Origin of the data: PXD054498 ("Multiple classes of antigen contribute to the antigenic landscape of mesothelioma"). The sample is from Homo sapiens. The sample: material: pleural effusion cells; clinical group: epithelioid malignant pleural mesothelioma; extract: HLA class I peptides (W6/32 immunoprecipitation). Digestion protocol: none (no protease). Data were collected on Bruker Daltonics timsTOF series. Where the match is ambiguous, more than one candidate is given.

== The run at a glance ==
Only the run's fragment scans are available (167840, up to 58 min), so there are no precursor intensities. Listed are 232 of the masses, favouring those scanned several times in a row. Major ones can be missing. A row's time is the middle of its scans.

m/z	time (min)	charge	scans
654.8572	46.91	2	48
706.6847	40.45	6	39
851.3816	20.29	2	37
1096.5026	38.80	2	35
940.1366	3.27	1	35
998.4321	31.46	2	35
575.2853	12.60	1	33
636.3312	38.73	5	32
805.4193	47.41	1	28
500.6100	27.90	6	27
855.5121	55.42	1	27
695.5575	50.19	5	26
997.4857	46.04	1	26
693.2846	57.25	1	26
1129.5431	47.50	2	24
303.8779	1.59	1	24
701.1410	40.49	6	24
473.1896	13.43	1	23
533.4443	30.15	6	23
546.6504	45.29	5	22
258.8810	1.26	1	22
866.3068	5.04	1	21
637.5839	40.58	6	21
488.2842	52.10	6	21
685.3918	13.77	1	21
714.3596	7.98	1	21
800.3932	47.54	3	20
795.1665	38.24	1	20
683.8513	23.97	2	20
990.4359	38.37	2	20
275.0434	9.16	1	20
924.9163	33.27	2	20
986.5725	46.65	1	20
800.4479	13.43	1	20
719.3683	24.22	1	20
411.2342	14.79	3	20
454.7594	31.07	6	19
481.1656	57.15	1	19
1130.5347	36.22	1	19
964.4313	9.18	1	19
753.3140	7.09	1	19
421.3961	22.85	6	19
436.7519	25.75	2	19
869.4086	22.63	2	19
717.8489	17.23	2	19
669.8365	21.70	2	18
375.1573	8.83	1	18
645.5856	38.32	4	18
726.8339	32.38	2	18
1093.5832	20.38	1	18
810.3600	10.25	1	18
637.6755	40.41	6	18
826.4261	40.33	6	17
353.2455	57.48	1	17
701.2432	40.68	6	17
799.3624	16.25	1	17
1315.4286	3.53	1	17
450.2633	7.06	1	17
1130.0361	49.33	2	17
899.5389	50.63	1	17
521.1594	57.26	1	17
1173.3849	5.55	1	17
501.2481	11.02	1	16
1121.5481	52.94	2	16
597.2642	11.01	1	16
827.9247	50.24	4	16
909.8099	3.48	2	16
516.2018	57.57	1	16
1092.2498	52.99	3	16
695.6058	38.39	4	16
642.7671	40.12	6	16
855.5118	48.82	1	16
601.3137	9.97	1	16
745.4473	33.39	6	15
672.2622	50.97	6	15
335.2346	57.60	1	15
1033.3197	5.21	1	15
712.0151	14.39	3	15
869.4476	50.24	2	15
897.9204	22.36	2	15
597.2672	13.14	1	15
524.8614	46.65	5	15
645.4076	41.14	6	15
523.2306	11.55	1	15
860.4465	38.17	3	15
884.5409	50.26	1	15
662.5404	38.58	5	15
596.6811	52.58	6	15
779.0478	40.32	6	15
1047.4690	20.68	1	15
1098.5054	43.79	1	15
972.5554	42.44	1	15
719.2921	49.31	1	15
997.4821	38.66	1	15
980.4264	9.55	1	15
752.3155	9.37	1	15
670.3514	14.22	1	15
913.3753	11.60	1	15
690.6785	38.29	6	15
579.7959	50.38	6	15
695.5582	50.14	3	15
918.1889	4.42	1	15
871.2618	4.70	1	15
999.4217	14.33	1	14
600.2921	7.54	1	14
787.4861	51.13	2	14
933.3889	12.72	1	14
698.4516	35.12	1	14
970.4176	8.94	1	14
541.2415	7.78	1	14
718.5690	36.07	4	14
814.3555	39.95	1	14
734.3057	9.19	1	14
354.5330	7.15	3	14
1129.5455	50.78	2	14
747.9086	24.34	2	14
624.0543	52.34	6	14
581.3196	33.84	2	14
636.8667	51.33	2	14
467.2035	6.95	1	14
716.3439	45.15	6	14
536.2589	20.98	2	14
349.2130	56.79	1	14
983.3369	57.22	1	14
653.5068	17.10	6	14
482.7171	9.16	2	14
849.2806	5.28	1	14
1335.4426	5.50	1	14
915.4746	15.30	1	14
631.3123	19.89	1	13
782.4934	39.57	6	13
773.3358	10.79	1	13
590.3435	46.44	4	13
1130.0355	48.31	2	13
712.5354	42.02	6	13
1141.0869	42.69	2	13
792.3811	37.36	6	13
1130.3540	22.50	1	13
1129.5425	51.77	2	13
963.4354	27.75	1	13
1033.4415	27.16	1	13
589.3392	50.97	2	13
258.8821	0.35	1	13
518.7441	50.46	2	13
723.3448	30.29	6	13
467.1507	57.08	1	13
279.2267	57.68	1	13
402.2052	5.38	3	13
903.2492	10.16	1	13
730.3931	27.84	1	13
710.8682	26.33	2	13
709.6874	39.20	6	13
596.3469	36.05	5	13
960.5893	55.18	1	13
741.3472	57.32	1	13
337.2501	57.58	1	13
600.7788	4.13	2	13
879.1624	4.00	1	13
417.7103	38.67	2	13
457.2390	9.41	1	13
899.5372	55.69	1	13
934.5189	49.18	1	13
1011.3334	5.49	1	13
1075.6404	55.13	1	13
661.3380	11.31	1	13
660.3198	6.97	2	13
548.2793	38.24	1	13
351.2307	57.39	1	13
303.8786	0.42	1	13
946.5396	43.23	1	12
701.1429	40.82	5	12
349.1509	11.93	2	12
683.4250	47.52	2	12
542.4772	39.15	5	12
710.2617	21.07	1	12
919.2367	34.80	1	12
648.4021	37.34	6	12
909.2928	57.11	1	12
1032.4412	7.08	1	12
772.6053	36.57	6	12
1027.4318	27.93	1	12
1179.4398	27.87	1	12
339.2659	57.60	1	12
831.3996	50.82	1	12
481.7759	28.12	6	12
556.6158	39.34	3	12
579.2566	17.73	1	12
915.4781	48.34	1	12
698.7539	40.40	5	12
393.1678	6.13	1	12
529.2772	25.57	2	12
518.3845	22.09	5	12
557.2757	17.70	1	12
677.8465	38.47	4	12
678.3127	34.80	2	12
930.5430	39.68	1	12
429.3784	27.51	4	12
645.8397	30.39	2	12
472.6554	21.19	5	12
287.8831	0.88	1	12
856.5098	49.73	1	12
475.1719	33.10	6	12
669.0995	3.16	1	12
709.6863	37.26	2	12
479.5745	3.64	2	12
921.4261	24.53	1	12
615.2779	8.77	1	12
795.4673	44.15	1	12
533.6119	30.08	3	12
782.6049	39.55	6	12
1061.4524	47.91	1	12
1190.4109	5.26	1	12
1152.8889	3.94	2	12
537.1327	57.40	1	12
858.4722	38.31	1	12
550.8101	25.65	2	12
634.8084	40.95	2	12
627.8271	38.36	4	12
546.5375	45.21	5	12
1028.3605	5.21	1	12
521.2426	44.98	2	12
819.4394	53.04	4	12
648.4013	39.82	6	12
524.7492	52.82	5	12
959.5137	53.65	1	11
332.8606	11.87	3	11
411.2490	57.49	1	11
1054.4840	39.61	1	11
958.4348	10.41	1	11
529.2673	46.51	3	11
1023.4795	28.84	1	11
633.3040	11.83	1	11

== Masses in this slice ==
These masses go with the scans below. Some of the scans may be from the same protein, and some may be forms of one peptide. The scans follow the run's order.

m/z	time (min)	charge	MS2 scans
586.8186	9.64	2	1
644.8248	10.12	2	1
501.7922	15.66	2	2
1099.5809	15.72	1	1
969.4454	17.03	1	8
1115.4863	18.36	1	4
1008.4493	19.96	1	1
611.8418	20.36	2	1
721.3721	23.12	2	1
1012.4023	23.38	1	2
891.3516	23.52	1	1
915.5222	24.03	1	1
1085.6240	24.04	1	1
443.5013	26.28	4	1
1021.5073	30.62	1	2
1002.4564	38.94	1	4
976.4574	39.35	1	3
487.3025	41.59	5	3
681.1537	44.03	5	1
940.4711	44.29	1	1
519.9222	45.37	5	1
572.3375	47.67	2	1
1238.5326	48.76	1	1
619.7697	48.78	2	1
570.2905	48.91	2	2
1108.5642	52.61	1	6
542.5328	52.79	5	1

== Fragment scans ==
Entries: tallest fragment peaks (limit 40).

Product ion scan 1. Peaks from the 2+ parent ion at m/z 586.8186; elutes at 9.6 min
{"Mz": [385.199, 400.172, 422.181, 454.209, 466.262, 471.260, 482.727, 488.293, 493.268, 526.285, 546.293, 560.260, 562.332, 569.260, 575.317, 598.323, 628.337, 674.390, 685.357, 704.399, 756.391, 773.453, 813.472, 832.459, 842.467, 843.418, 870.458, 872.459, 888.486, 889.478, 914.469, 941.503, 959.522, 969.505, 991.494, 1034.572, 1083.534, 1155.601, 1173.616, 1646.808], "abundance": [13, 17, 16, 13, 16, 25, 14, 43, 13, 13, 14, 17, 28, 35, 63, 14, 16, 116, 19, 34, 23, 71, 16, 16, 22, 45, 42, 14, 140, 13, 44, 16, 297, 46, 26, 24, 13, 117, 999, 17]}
Marked peaks: 959.522 y9 | 888.486 y8 | 674.390 y6 | 773.453 y7 | 575.317 y5 | 488.293 y4 | 870.458 b9 | 471.260 y4-NH3 | 842.467 a9 | 685.357 b7 | 400.172 b4 | 813.472 b8 | 941.503 y9-H2O | 598.323 b6 | 889.478 y8+i
Peptide call: NVADVVSKGQR (0.99)
Source protein: ATP-dependent RNA helicase DHX8 (DHX8, Q14562)

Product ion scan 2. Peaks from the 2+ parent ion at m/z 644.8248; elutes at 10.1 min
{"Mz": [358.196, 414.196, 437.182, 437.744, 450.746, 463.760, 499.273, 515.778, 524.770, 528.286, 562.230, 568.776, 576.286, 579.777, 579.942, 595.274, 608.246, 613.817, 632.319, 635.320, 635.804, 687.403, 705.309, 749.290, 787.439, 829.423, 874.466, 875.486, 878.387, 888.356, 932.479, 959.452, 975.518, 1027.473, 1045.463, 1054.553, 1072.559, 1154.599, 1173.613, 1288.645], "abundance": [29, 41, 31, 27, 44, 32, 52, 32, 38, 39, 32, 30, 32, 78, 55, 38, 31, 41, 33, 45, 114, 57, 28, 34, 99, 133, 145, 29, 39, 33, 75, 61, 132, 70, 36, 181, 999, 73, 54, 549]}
Marked peaks: 1072.559 y9 | 1288.645 p | 1054.553 y9-H2O | 874.466 y7 | 975.518 y8 | 635.804 p-H2O²⁺ | 787.439 y6 | 1027.473 b9-H2O | 1173.613 y10 | 1045.463 b9 | 437.744 y7²⁺
Peptide call: DTPTSTKQWPK (0.99)
Source protein: Proliferation marker protein Ki-67 (MKI67, P46013)

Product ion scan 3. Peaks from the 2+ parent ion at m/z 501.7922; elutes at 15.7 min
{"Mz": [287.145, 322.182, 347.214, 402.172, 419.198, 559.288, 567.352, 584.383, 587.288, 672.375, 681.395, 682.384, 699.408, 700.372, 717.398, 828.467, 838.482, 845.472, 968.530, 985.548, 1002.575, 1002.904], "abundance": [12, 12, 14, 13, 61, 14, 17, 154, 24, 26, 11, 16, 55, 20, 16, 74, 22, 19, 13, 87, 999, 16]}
Marked peaks: 1002.575 p | 584.383 y5 | 828.467 b7 | 419.198 b3 | 699.408 y6 | 672.375 a6 | 587.288 b5 | 838.482 y7-NH3 | 700.372 b6 | 567.352 y5-NH3 | 559.288 a5 | 402.172 b3-NH3 | 287.145 b2-NH3 | 681.395 y6-H2O
Peptide call: FRDPALKR (0.99)
Source protein: Large ribosomal subunit protein eL27 (RPL27, P61353)

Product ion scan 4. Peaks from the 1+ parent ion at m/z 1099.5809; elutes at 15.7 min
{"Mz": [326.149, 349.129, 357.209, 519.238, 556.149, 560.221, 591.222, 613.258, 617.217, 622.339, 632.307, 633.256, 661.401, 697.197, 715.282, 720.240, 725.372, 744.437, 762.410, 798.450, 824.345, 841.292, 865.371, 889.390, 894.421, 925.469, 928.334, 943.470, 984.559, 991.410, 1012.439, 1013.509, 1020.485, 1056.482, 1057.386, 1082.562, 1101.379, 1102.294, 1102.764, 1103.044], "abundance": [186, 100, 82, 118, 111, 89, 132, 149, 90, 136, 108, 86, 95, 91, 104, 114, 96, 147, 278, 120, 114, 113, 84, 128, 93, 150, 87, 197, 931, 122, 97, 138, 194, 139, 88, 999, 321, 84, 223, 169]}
Marked peaks: 1082.562 p-NH3 | 984.559 y8 | 762.410 b7 | 925.469 b8 | 798.450 y6 | 661.401 y5
Peptide call: DVSHPIIYR (0.99)
Source protein: Protein fem-1 homolog B (FEM1B, Q9UK73)

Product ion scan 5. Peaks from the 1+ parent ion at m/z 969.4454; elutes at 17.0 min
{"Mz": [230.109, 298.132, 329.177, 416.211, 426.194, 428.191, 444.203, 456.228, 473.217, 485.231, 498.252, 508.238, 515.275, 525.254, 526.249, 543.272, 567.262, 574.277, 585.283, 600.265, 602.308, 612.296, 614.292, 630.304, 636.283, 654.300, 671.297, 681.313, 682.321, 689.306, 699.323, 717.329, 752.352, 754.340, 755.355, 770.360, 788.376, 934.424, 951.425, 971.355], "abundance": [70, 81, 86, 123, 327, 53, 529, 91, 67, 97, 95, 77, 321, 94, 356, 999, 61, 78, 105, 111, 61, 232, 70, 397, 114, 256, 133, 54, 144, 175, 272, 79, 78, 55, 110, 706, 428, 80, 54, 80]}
Marked peaks: 543.272 b5 | 770.360 b8-H2O | 444.203 b4 | 788.376 b8 | 630.304 b6 | 526.249 y5 | 426.194 b4-H2O | 515.275 a5 | 699.323 b7-H2O | 654.300 y6 | 612.296 b6-H2O | 416.211 a4 | 636.283 y6-H2O | 755.355 y7 | 525.254 b5-H2O | 329.177 internal VTQ | 717.329 b7 | 508.238 y5-H2O | 230.109 internal TQ | 602.308 a6 | 951.425 p-H2O
Peptide call: DVTQVSSAY (0.99)
Source protein: Src substrate cortactin (CTTN, Q14247)

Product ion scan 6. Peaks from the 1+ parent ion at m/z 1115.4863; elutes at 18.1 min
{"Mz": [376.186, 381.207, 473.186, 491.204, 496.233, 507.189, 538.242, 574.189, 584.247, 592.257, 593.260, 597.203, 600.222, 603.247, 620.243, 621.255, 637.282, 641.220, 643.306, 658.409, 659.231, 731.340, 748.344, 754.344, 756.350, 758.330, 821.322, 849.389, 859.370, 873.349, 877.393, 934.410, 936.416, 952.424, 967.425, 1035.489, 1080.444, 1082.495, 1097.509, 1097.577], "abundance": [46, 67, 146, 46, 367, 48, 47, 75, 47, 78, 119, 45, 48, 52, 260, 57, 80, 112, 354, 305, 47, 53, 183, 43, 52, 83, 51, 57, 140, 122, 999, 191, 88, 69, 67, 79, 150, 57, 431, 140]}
Marked peaks: 877.393 b7 | 496.233 y4 | 643.306 y5 | 620.243 b5 | 934.410 b8 | 748.344 b6 | 473.186 b4 | 859.370 b7-H2O | 873.349 y7 | 758.330 y6 | 592.257 a5 | 621.255 b5+i | 849.389 a7
Peptide call: LEDDFKEGY (0.99)
Source protein: Interleukin-32 (IL32, P24001)

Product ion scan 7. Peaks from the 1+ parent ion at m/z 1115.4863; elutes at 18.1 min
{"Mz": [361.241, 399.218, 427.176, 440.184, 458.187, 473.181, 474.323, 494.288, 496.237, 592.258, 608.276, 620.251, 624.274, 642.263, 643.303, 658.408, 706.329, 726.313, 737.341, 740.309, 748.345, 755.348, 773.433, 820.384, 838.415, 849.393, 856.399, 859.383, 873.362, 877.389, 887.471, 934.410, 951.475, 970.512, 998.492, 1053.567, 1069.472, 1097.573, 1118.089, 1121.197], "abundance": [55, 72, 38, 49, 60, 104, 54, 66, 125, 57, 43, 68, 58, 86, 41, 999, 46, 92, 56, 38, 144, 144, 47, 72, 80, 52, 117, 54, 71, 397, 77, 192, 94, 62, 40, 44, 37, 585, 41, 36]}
The same precursor as scan 6 and at about the same time. Recurring here: scan 6's b4, b5, b6, b7, b8, y4, y5 and y7.
Marked peaks: 877.389 b7 | 934.410 b8 | 748.345 b6 | 496.237 y4 | 473.181 b4 | 873.362 y7 | 620.251 b5 | 592.258 a5 | 859.383 b7-H2O | 849.393 a7 | 643.303 y5
Peptide call: LEDDFKEGY (0.99)
Source protein: Interleukin-32 (IL32, P24001)
Apparently also in the isolation window: EVNDPSLTIK/1 at m/z 1115.59, with 361.241 y3 | 458.187 b4 | 474.323 y4 | 642.263 b6 | 658.408 y6 | 755.348 b7 | 773.433 y7 | 856.399 b8 | 887.471 y8

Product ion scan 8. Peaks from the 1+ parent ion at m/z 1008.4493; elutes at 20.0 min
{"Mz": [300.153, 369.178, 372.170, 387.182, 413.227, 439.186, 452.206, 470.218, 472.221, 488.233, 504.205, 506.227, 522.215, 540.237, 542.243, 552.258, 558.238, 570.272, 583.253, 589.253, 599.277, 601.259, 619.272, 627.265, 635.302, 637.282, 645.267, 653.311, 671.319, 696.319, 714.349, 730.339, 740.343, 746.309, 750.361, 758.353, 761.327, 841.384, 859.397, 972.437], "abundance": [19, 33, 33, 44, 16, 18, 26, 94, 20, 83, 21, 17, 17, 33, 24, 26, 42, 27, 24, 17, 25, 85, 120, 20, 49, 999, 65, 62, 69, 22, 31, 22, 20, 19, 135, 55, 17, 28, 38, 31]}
Marked peaks: 637.282 y6 | 750.361 y7 | 619.272 y6-H2O | 488.233 internal PTTST | 671.319 b6 | 653.311 b6-H2O | 758.353 b7 | 387.182 internal PTTS | 859.397 b8 | 540.237 y5 | 372.170 b3 | 841.384 b8-H2O | 570.272 b5 | 552.258 b5-H2O | 740.343 b7-H2O | 300.153 internal PTT | 439.186 y4 | 522.215 y5-H2O
Peptide call: EEIPTTSTM (0.99)
Source protein: ETS-related transcription factor Elf-4 (ELF4, Q99607)

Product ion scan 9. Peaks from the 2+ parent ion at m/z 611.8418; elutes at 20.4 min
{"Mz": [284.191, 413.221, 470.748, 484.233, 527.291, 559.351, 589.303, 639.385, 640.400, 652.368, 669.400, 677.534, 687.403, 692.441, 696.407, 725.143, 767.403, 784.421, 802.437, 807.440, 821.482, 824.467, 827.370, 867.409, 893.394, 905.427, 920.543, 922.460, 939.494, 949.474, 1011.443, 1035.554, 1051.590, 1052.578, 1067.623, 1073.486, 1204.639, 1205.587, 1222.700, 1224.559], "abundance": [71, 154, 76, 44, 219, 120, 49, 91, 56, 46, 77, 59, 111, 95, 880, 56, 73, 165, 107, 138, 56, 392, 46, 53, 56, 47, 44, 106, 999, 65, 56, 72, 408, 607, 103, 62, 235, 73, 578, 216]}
Marked peaks: 939.494 y8 | 696.407 y6 | 1052.578 y9 | 824.467 y7 | 413.221 y3 | 807.440 y7-NH3 | 922.460 y8-NH3 | 1067.623 b10 | 639.385 y5 | 1035.554 y9-NH3 | 284.191 b3
Peptide call: AVIDQGLITRH (0.99)
Source protein: Uncharacterized protein C11orf98 (C11orf98, E9PRG8)

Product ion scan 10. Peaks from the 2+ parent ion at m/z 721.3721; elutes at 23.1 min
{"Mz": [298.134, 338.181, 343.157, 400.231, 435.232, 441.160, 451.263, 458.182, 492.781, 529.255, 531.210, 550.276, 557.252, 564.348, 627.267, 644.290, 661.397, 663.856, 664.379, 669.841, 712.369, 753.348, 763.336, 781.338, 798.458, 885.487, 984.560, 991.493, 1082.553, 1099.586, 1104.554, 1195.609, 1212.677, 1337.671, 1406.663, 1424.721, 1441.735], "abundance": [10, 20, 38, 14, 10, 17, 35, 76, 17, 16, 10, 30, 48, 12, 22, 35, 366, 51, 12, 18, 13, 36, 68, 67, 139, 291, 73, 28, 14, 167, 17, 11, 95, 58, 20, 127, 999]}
Compared with scan 4, this peptide measures about 342.16 Da heavier. Shared peaks include that scan's y5, y6 and y8. Shifted by that mass: that scan's b7 to 1104.554 (b10 here).
Marked peaks: 1441.735 p | 661.397 y5 | 885.487 y7 | 1099.586 y9 | 798.458 y6 | 1212.677 y10 | 458.182 b4 | 984.560 y8 | 763.336 b7-H2O | 781.338 b7 | 663.856 y11²⁺ | 557.252 b5 | 343.157 b3 | 753.348 a7 | 451.263 y3 | 644.290 b6 | 991.493 b9 | 627.267 b6-NH3 | 338.181 y2 | 1104.554 b10 | 441.160 b4-NH3 | 492.781 y8²⁺ | 529.255 a5 | 1082.553 y9-NH3 | 712.369 p-H2O²⁺ | 564.348 y4 | 1195.609 y10-NH3 | 435.232 internal SHPI
Peptide call: DNIDVSHPIIYR (0.99)
Source protein: Protein fem-1 homolog B (FEM1B, Q9UK73)

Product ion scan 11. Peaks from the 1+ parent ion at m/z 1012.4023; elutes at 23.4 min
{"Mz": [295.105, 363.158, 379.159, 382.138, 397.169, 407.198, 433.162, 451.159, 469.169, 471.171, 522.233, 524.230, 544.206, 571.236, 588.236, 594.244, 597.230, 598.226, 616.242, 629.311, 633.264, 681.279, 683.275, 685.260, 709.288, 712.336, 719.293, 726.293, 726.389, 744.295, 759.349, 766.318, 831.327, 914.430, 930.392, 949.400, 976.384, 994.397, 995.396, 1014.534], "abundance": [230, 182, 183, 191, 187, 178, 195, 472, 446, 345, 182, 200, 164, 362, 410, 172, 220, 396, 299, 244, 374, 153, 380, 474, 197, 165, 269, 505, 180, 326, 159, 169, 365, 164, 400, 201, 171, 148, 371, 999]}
Marked peaks: 726.293 b6-H2O | 451.159 b4-H2O | 469.169 b4 | 588.236 a5 | 598.226 b5-H2O | 831.327 b7 | 744.295 b6 | 616.242 b5 | 295.105 b2 | 382.138 b3 | 397.169 y3 | 379.159 y3-H2O | 363.158 internal SFQ | 994.397 p-H2O
Peptide call: FM[+15.9949]SSFQSY (0.99)
Source protein: Interleukin-32 (IL32, P24001)

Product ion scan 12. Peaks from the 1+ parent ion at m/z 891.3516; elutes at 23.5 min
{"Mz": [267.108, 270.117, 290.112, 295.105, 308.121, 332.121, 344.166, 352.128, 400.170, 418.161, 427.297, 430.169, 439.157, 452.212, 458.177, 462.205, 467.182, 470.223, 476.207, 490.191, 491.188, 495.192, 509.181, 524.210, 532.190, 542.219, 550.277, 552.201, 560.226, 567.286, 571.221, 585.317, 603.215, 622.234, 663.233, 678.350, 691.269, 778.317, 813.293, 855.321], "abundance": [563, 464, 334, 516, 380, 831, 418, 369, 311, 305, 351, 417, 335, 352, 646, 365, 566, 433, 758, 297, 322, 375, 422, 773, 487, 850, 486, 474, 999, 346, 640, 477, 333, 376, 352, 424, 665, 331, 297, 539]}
Marked peaks: 560.226 y5 | 542.219 y5-H2O | 332.121 b3 | 524.210 a5 | 691.269 y6 | 467.182 a4 | 552.201 b5 | 308.121 internal YGS | 495.192 b4 | 352.128 internal MYG | 439.157 internal MYGS | 290.112 internal YGS-H2O
Peptide call: AEMYGSSF (0.99)
Source protein: Heterogeneous nuclear ribonucleoprotein C-like 1 (HNRNPCL1, O60812) (or a close relative)

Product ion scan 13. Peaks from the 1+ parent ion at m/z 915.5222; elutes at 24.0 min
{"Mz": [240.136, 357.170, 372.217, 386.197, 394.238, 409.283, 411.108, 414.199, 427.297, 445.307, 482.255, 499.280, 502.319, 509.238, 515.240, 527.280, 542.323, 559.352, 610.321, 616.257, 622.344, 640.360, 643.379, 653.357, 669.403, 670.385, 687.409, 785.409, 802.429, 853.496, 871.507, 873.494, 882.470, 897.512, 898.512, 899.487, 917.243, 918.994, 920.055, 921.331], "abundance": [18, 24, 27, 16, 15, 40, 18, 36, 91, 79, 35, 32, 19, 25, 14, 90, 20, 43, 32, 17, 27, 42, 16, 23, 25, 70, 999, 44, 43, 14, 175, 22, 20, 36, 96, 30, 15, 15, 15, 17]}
Marked peaks: 687.409 y6 | 898.512 p-NH3 | 527.280 b5 | 670.385 y6-NH3 | 785.409 y7-NH3 | 802.429 y7 | 559.352 y5 | 640.360 b6 | 897.512 p-H2O | 414.199 b4 | 499.280 a5 | 622.344 b6-H2O | 669.403 y6-H2O | 357.170 b3 | 542.323 y5-NH3 | 502.319 y4 | 386.197 a4
Peptide call: IDQGLITR (0.99)
Source protein: Uncharacterized protein C11orf98 (C11orf98, E9PRG8)

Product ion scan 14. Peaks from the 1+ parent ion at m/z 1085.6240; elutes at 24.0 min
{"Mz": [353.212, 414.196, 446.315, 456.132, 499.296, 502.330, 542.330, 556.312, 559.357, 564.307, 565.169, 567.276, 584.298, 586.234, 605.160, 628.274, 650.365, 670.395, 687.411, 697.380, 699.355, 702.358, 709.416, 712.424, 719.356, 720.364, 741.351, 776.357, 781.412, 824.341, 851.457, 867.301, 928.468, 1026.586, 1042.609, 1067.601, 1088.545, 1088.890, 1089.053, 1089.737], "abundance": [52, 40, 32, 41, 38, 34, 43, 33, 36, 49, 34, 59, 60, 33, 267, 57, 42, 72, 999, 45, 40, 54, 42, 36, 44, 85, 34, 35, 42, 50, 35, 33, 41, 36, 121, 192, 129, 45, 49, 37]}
Against scan 9, the neutral mass is about 137.05 Da lighter. Shifted by that mass: scan 9's y5 to 502.330 (y4 here), y6 to 559.357 (y5 here), y7 to 687.411 (y6 here).
Marked peaks: 687.411 y6 | 1067.601 p-H2O | 584.298 b6 | 567.276 b6-NH3 | 697.380 b7 | 542.330 y5-NH3 | 414.196 internal IDQG | 559.357 y5 | 502.330 y4 | 556.312 a6
Peptide call: AVIDQGLITR (0.90)
Source protein: Uncharacterized protein C11orf98 (C11orf98, E9PRG8)

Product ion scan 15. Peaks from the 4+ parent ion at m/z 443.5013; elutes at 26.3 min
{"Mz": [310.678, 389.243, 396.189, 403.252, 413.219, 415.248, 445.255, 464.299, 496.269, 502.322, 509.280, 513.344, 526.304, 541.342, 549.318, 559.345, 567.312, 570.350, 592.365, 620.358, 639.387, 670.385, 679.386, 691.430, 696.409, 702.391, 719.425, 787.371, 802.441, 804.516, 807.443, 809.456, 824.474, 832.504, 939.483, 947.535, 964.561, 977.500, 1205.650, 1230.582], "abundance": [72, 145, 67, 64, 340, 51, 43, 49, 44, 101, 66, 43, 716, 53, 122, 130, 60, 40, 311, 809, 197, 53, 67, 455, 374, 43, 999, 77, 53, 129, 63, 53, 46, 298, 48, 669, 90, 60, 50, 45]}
Relative to scan 9, the neutral mass is about 548.31 Da heavier. Recurring here: scan 9's y3, y5, y6, y7 and y8. Shifted by that mass: that scan's b3 to 832.504 (b8 here).
Marked peaks: 719.425 b7 | 620.358 b6 | 526.304 y4 | 947.535 b9 | 691.430 a7 | 696.409 y6 | 413.219 y3 | 592.365 a6 | 832.504 b8 | 639.387 y5 | 804.516 a8 | 549.318 b5 | 310.678 b6²⁺ | 396.189 y3-NH3 | 679.386 y6-NH3 | 509.280 y4-NH3 | 807.443 y7-NH3 | 567.312 y10-H2O²⁺ | 1205.650 y11-NH3 | 939.483 y8 | 824.474 y7 | 702.391 b7-NH3
Peptide call: HRVVGAVIDQGLITRH (0.99)
Source protein: Uncharacterized protein C11orf98 (C11orf98, E9PRG8)

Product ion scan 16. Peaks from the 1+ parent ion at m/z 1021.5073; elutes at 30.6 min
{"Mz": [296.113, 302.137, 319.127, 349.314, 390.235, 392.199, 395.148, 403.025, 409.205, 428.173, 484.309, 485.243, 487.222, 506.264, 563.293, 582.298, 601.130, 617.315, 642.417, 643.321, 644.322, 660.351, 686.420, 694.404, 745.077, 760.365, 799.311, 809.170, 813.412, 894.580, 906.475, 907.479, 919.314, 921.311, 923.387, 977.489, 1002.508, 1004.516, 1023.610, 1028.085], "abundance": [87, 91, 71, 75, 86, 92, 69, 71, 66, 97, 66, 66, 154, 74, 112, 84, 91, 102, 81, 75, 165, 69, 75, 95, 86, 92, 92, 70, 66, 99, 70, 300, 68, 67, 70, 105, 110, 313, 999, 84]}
Marked peaks: 1004.516 p-NH3 | 563.293 y5 | 643.321 y6-NH3 | 506.264 y4 | 906.475 y8 | 660.351 y6 | 409.205 y3
Peptide call: DVFPGPSFR (0.95)
Source protein: SURP and G-patch domain-containing protein 2 (SUGP2, Q8IX01)

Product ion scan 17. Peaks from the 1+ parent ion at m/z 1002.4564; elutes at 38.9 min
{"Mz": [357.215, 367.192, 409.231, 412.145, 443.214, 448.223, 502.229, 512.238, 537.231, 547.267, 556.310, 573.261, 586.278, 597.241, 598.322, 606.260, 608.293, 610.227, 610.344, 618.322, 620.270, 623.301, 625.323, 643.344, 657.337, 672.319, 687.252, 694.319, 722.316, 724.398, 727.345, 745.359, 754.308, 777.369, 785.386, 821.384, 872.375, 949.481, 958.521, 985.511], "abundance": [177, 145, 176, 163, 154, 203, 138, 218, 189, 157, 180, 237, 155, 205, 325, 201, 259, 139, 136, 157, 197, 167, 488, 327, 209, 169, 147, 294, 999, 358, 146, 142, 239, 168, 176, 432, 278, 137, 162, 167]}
Marked peaks: 722.316 b7 | 821.384 b8 | 694.319 a7 | 502.229 b5
Peptide call: MEGLAGYVY (0.90)
Source protein: Protein fem-1 homolog B (FEM1B, Q9UK73)

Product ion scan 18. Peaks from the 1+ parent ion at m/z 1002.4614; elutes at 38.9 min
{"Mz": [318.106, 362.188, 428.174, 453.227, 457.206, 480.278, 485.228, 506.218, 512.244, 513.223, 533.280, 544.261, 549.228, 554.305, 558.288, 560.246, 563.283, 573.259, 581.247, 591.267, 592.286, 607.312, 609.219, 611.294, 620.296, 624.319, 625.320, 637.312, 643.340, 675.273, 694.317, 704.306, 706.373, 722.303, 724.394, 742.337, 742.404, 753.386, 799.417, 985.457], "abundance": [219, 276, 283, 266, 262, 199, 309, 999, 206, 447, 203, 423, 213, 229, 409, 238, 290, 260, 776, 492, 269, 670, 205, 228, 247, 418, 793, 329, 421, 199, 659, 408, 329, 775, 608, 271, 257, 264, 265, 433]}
Marked peaks: 722.303 b7 | 694.317 a7 | 985.457 p-NH3 | 704.306 b7-H2O | 742.404 y7 | 318.106 b3
Peptide call: MEGLAGYVY (0.90)
Source protein: Protein fem-1 homolog B (FEM1B, Q9UK73)

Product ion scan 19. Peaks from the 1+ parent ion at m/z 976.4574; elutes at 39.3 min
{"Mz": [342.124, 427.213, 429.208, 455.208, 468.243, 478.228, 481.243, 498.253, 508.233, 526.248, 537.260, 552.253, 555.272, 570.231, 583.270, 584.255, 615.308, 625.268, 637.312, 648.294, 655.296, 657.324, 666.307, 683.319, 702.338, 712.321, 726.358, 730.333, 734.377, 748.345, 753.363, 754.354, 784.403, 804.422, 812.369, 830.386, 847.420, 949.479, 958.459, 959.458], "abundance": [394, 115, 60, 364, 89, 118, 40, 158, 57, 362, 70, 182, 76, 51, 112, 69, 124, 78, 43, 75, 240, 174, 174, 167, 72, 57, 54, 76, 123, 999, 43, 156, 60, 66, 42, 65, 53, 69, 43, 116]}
Marked peaks: 748.345 y7 | 342.124 internal PED | 455.208 b4 | 526.248 internal PEDLA | 683.319 b6 | 754.354 b7 | 427.213 a4 | 583.270 internal PEDLAG | 730.333 y7-H2O | 726.358 a7 | 847.420 y8 | 570.231 b5
Peptide call: EVPEDLAGF (0.99)
Source protein: Proliferation marker protein Ki-67 (MKI67, P46013)

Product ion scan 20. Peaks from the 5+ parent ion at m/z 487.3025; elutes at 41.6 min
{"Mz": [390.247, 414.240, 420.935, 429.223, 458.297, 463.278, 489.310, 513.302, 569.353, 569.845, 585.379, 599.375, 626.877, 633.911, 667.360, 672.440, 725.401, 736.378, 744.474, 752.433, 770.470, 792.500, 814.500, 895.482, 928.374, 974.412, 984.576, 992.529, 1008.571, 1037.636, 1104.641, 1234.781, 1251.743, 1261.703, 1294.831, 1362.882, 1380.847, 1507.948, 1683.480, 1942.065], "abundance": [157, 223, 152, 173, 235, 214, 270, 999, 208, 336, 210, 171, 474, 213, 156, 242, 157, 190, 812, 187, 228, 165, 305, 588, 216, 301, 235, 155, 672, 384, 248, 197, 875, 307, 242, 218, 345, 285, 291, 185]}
Marked peaks: 513.302 y8²⁺ | 1251.743 y10 | 744.474 b13-NH3²⁺ | 1008.571 y8-NH3 | 569.845 y9²⁺ | 1507.948 y12 | 1294.831 b11 | 458.297 y4 | 414.240 b4 | 1362.882 y11-NH3 | 463.278 b8²⁺ | 1234.781 y10-NH3 | 390.247 b7-H2O²⁺ | 667.360 b6-NH3
Peptide call: SRAVRNLKKKLLPWQRRGLL (0.90)
Source protein: SURP and G-patch domain-containing protein 2 (SUGP2, Q8IX01)

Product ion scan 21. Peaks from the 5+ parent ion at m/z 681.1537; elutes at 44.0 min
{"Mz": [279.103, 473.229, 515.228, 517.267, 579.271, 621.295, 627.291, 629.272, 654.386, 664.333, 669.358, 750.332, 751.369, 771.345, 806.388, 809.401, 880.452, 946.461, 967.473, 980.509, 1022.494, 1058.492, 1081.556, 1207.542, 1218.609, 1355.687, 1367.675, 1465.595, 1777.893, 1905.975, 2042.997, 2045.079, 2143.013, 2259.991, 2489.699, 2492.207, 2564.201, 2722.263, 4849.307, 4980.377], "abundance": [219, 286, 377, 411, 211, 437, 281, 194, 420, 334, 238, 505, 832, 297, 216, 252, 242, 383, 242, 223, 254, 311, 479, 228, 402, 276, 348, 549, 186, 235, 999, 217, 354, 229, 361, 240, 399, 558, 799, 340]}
Marked peaks: no assignments
Peptide call: unidentified

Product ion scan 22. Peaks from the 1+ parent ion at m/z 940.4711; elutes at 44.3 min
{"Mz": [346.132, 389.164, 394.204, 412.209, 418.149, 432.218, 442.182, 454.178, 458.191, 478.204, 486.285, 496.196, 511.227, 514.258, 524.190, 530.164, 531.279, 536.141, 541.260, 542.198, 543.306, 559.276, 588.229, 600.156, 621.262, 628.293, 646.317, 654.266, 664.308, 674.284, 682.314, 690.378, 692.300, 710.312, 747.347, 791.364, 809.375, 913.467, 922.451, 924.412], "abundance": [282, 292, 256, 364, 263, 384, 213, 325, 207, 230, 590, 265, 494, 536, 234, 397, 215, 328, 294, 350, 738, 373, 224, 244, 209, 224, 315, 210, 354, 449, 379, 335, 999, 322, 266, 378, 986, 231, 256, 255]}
Marked peaks: 692.300 b7-H2O | 809.375 b8 | 543.306 y6 | 486.285 y5 | 682.314 a7 | 791.364 b8-H2O | 690.378 y7 | 710.312 b7 | 922.451 p-H2O | 621.262 b6-H2O
Peptide call: YSFGPSAVL (0.99)
Source protein: SURP and G-patch domain-containing protein 2 (SUGP2, Q8IX01)

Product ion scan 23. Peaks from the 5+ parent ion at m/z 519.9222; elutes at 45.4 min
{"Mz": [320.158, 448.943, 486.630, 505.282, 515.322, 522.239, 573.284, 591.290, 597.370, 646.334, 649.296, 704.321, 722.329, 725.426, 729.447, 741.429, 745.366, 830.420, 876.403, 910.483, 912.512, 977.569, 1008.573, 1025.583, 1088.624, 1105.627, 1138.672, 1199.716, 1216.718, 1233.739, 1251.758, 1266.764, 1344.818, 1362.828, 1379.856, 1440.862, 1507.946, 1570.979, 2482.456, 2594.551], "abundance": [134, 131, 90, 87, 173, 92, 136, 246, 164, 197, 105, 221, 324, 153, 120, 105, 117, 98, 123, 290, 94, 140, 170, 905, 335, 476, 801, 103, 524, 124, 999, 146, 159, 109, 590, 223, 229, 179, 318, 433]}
Marked peaks: 1251.758 y10 | 1025.583 y8 | 1138.672 y9 | 1379.856 y11 | 1216.718 b10 | 1088.624 b9 | 1507.946 y12 | 1440.862 b12-NH3 | 1570.979 b13 | 1008.573 y8-NH3 | 597.370 y5-NH3 | 1344.818 b11 | 725.426 y6-NH3 | 448.943 b11³⁺ | 729.447 b12²⁺ | 1362.828 y11-NH3 | 830.420 b7-NH3 | 486.630 b12³⁺
Peptide call: YSRAVRNLKKKLLPWQRRGLL (0.90)
Source protein: SURP and G-patch domain-containing protein 2 (SUGP2, Q8IX01)

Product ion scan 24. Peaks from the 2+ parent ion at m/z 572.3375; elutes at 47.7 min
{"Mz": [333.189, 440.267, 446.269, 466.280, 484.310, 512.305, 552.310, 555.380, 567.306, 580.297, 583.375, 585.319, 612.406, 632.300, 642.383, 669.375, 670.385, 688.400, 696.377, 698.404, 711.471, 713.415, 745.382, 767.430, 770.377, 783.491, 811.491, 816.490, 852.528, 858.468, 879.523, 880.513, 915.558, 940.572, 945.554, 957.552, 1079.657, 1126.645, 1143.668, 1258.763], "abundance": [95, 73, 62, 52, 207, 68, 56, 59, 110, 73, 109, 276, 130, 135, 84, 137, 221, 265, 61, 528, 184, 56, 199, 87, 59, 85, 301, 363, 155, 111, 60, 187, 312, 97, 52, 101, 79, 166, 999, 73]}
Marked peaks: 1143.668 p | 698.404 b6 | 816.490 y6 | 915.558 y7 | 811.491 b7 | 585.319 b5 | 688.400 y5 | 670.385 y5-H2O | 484.310 internal KELI | 567.306 b5-H2O | 333.189 y2 | 783.491 a7 | 446.269 y3
Peptide call: DIVKELIKW (0.99)
Source protein: Protein fem-1 homolog B (FEM1B, Q9UK73)
Apparently also in the isolation window: GEVLIDTHLF/2 at m/z 572.30, with 512.305 b5 | 632.300 y5 | 745.382 y6 | 858.468 y7

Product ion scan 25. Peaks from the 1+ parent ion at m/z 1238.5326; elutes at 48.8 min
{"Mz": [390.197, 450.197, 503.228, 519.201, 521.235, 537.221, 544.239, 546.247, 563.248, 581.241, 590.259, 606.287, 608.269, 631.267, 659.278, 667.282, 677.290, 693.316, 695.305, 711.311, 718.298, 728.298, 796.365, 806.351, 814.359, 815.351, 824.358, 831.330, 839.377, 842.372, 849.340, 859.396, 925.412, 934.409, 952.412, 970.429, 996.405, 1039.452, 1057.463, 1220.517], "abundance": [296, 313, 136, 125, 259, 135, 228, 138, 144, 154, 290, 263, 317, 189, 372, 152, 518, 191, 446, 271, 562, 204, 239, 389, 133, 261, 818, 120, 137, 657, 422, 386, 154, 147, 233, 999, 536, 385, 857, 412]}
Compared with scan 11, the neutral mass is about 226.13 Da heavier. Shifted by that mass: scan 11's b2 to 521.235 (b4 here), b3 to 608.269 (b5 here), b4 to 695.305 (b6 here), b5 to 842.372 (b7 here), b6 to 970.429 (b8 here).
Marked peaks: 970.429 b8 | 1057.463 b9 | 824.358 b7-H2O | 842.372 b7 | 718.298 y6 | 996.405 y8 | 677.290 b6-H2O | 695.305 b6 | 849.340 y7 | 1220.517 p-H2O | 1039.452 b9-H2O | 608.269 b5 | 450.197 internal SSFQ | 390.197 b3 | 590.259 b5-H2O | 521.235 b4 | 952.412 b8-H2O | 544.239 y4 | 631.267 y5 | 831.330 y7-H2O
Peptide call: ELFMSSFQSY (0.99)
Source protein: Interleukin-32 (IL32, P24001)

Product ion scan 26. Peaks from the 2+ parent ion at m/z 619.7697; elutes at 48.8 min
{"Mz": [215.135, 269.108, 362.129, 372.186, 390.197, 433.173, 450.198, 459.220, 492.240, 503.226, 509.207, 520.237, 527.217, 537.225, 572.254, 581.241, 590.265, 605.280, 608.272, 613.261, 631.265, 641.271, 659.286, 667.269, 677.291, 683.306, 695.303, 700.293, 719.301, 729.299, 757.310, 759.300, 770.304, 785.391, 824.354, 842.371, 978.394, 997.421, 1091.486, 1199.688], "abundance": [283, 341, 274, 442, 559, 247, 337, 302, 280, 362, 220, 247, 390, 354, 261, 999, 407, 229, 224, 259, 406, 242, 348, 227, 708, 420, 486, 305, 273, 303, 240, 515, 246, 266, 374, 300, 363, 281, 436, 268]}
The same neutral mass as scan 25, in a different charge state and at about the same time. The peaks in common include that scan's b3, b5, b6, b7 and y5.
Marked peaks: 677.291 b6-H2O | 390.197 b3 | 695.303 b6 | 372.186 b3-H2O | 1091.486 y9-H2O | 590.265 b5-H2O | 631.265 y5 | 527.217 y4-NH3 | 824.354 b7-H2O | 978.394 y8-H2O | 503.226 b4-H2O | 269.108 y2 | 450.198 internal SSFQ | 700.293 y6-H2O | 842.371 b7 | 215.135 a2 | 613.261 y5-H2O | 608.272 b5
Peptide call: ELFMSSFQSY (0.99)
Source protein: Interleukin-32 (IL32, P24001)

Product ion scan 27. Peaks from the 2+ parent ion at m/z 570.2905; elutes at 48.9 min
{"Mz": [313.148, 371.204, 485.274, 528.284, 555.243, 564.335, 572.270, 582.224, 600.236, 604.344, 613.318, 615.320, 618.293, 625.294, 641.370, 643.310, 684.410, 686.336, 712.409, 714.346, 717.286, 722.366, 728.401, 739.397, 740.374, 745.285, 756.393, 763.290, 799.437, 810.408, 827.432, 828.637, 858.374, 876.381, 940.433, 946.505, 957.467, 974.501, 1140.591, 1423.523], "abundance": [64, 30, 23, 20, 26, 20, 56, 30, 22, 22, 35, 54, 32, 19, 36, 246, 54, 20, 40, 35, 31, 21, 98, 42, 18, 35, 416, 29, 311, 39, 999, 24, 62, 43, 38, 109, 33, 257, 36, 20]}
Marked peaks: 827.432 b8 | 756.393 b7 | 799.437 a8 | 974.501 b9 | 643.310 b6 | 946.505 a9 | 728.401 a7 | 313.148 y2 | 572.270 b5 | 615.320 a6 | 810.408 b8-NH3 | 957.467 b9-NH3 | 371.204 b3 | 555.243 b5-NH3 | 625.294 b6-H2O
Peptide call: DVRNSALAFF (0.99)
Source protein: Equilibrative nucleoside transporter 3 (SLC29A3, Q9BZD2)

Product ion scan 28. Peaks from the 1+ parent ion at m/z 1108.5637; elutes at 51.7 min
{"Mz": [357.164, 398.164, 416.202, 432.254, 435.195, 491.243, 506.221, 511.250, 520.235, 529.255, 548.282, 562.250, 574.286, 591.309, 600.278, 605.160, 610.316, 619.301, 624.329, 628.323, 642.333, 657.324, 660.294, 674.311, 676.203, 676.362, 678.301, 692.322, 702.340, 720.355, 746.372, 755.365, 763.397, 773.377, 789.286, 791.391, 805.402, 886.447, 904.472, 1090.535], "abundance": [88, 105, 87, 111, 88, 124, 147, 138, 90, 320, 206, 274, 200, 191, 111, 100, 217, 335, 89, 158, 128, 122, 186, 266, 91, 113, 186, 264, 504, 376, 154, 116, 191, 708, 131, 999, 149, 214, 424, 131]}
Marked peaks: 791.391 b8 | 773.377 b8-H2O | 702.340 b7-H2O | 904.472 b9 | 720.355 b7 | 619.301 b6 | 886.447 b9-H2O | 548.282 b5 | 591.309 a6 | 763.397 a8 | 1090.535 p-H2O | 491.243 b4
Peptide call: YVIDGATALW (0.99)
Source protein: Protein fem-1 homolog B (FEM1B, Q9UK73)

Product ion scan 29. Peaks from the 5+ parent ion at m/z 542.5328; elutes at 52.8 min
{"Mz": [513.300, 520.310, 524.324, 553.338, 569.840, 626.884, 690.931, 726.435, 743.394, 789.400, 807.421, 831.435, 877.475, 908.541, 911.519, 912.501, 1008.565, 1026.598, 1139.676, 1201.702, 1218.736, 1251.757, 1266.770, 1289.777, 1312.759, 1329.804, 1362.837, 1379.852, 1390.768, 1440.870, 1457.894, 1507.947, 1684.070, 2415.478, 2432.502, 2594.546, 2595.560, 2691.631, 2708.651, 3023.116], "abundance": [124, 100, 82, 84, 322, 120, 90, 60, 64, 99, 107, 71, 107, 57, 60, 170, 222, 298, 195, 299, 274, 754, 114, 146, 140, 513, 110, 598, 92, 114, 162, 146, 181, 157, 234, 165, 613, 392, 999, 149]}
Compared with scan 23, this peptide measures about 113.05 Da heavier. Shared peaks include scan 23's y10, y11 and y12. Moved by the same mass: that scan's b9 to 1201.702 (b10 here), b11 to 1457.894 (b12 here).
Marked peaks: 2708.651 p | 1251.757 y10 | 2595.560 y21 | 1379.852 y11 | 1329.804 b11 | 569.840 y9²⁺ | 1201.702 b10 | 2432.502 y20 | 1008.565 y8-NH3 | 1684.070 b14 | 1457.894 b12 | 2415.478 y20-NH3 | 1289.777 y21-NH3²⁺ | 1507.947 y12 | 513.300 y8²⁺ | 1440.870 b12-NH3 | 1362.837 y11-NH3 | 911.519 y7-NH3
Peptide call: LYSRAVRNLKKKLLPWQRRGLL (0.90)
Source protein: SURP and G-patch domain-containing protein 2 (SUGP2, Q8IX01)

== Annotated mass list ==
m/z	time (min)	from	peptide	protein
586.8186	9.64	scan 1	NVADVVSKGQR	DHX8
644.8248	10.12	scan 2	DTPTSTKQWPK	MKI67
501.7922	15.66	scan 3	FRDPALKR	RPL27
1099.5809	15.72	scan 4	DVSHPIIYR	FEM1B
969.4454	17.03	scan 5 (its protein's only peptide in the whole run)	DVTQVSSAY	CTTN (rests on one peptide)
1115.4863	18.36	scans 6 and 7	LEDDFKEGY	IL32
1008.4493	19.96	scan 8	EEIPTTSTM	ELF4
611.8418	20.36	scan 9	AVIDQGLITRH	C11orf98
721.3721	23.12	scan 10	DNIDVSHPIIYR	FEM1B
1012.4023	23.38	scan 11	FM[+15.9949]SSFQSY	IL32
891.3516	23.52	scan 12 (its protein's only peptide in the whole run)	AEMYGSSF	HNRNPCL1 (or a close relative) (rests on one peptide)
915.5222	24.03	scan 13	IDQGLITR	C11orf98
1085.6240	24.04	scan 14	AVIDQGLITR	C11orf98
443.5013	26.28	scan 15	HRVVGAVIDQGLITRH	C11orf98
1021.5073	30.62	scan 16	DVFPGPSFR	SUGP2
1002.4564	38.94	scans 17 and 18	MEGLAGYVY	FEM1B
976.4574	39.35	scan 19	EVPEDLAGF	MKI67
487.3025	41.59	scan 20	SRAVRNLKKKLLPWQRRGLL	SUGP2
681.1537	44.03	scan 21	unknown	-
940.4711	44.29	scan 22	YSFGPSAVL	SUGP2
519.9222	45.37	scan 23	YSRAVRNLKKKLLPWQRRGLL	SUGP2
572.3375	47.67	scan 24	DIVKELIKW	FEM1B
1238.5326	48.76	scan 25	ELFMSSFQSY	IL32
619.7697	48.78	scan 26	ELFMSSFQSY	IL32
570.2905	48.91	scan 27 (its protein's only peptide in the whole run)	DVRNSALAFF	SLC29A3 (rests on one peptide)
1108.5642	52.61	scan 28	YVIDGATALW	FEM1B
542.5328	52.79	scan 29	LYSRAVRNLKKKLLPWQRRGLL	SUGP2

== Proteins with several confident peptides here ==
- Scans 2 and 19: 2 peptides of Proliferation marker protein Ki-67 (MKI67, P46013). These scans cover residues 1138-1148 and 1705-1713 of its 3256 residues.
- Scans 4, 10, 17, 18, 24 and 28: 5 peptides of Protein fem-1 homolog B (FEM1B, Q9UK73). These scans cover residues 1-9, 84-93, 201-209 and 339-350 of its 627 residues.
- Scans 6, 7, 11, 25 and 26: 3 peptides of Interleukin-32 (IL32, P24001). These scans cover residues 92-100 and 203-212 of its 234 residues.
- Scans 9, 13, 14 and 15: 4 peptides of Uncharacterized protein C11orf98 (C11orf98, E9PRG8). These scans cover residues 34-49 of its 123 residues.
- Scans 16, 20, 22, 23 and 29: 5 peptides of SURP and G-patch domain-containing protein 2 (SUGP2, Q8IX01). These scans cover residues 83-91, 162-170 and 662-683 of its 1082 residues.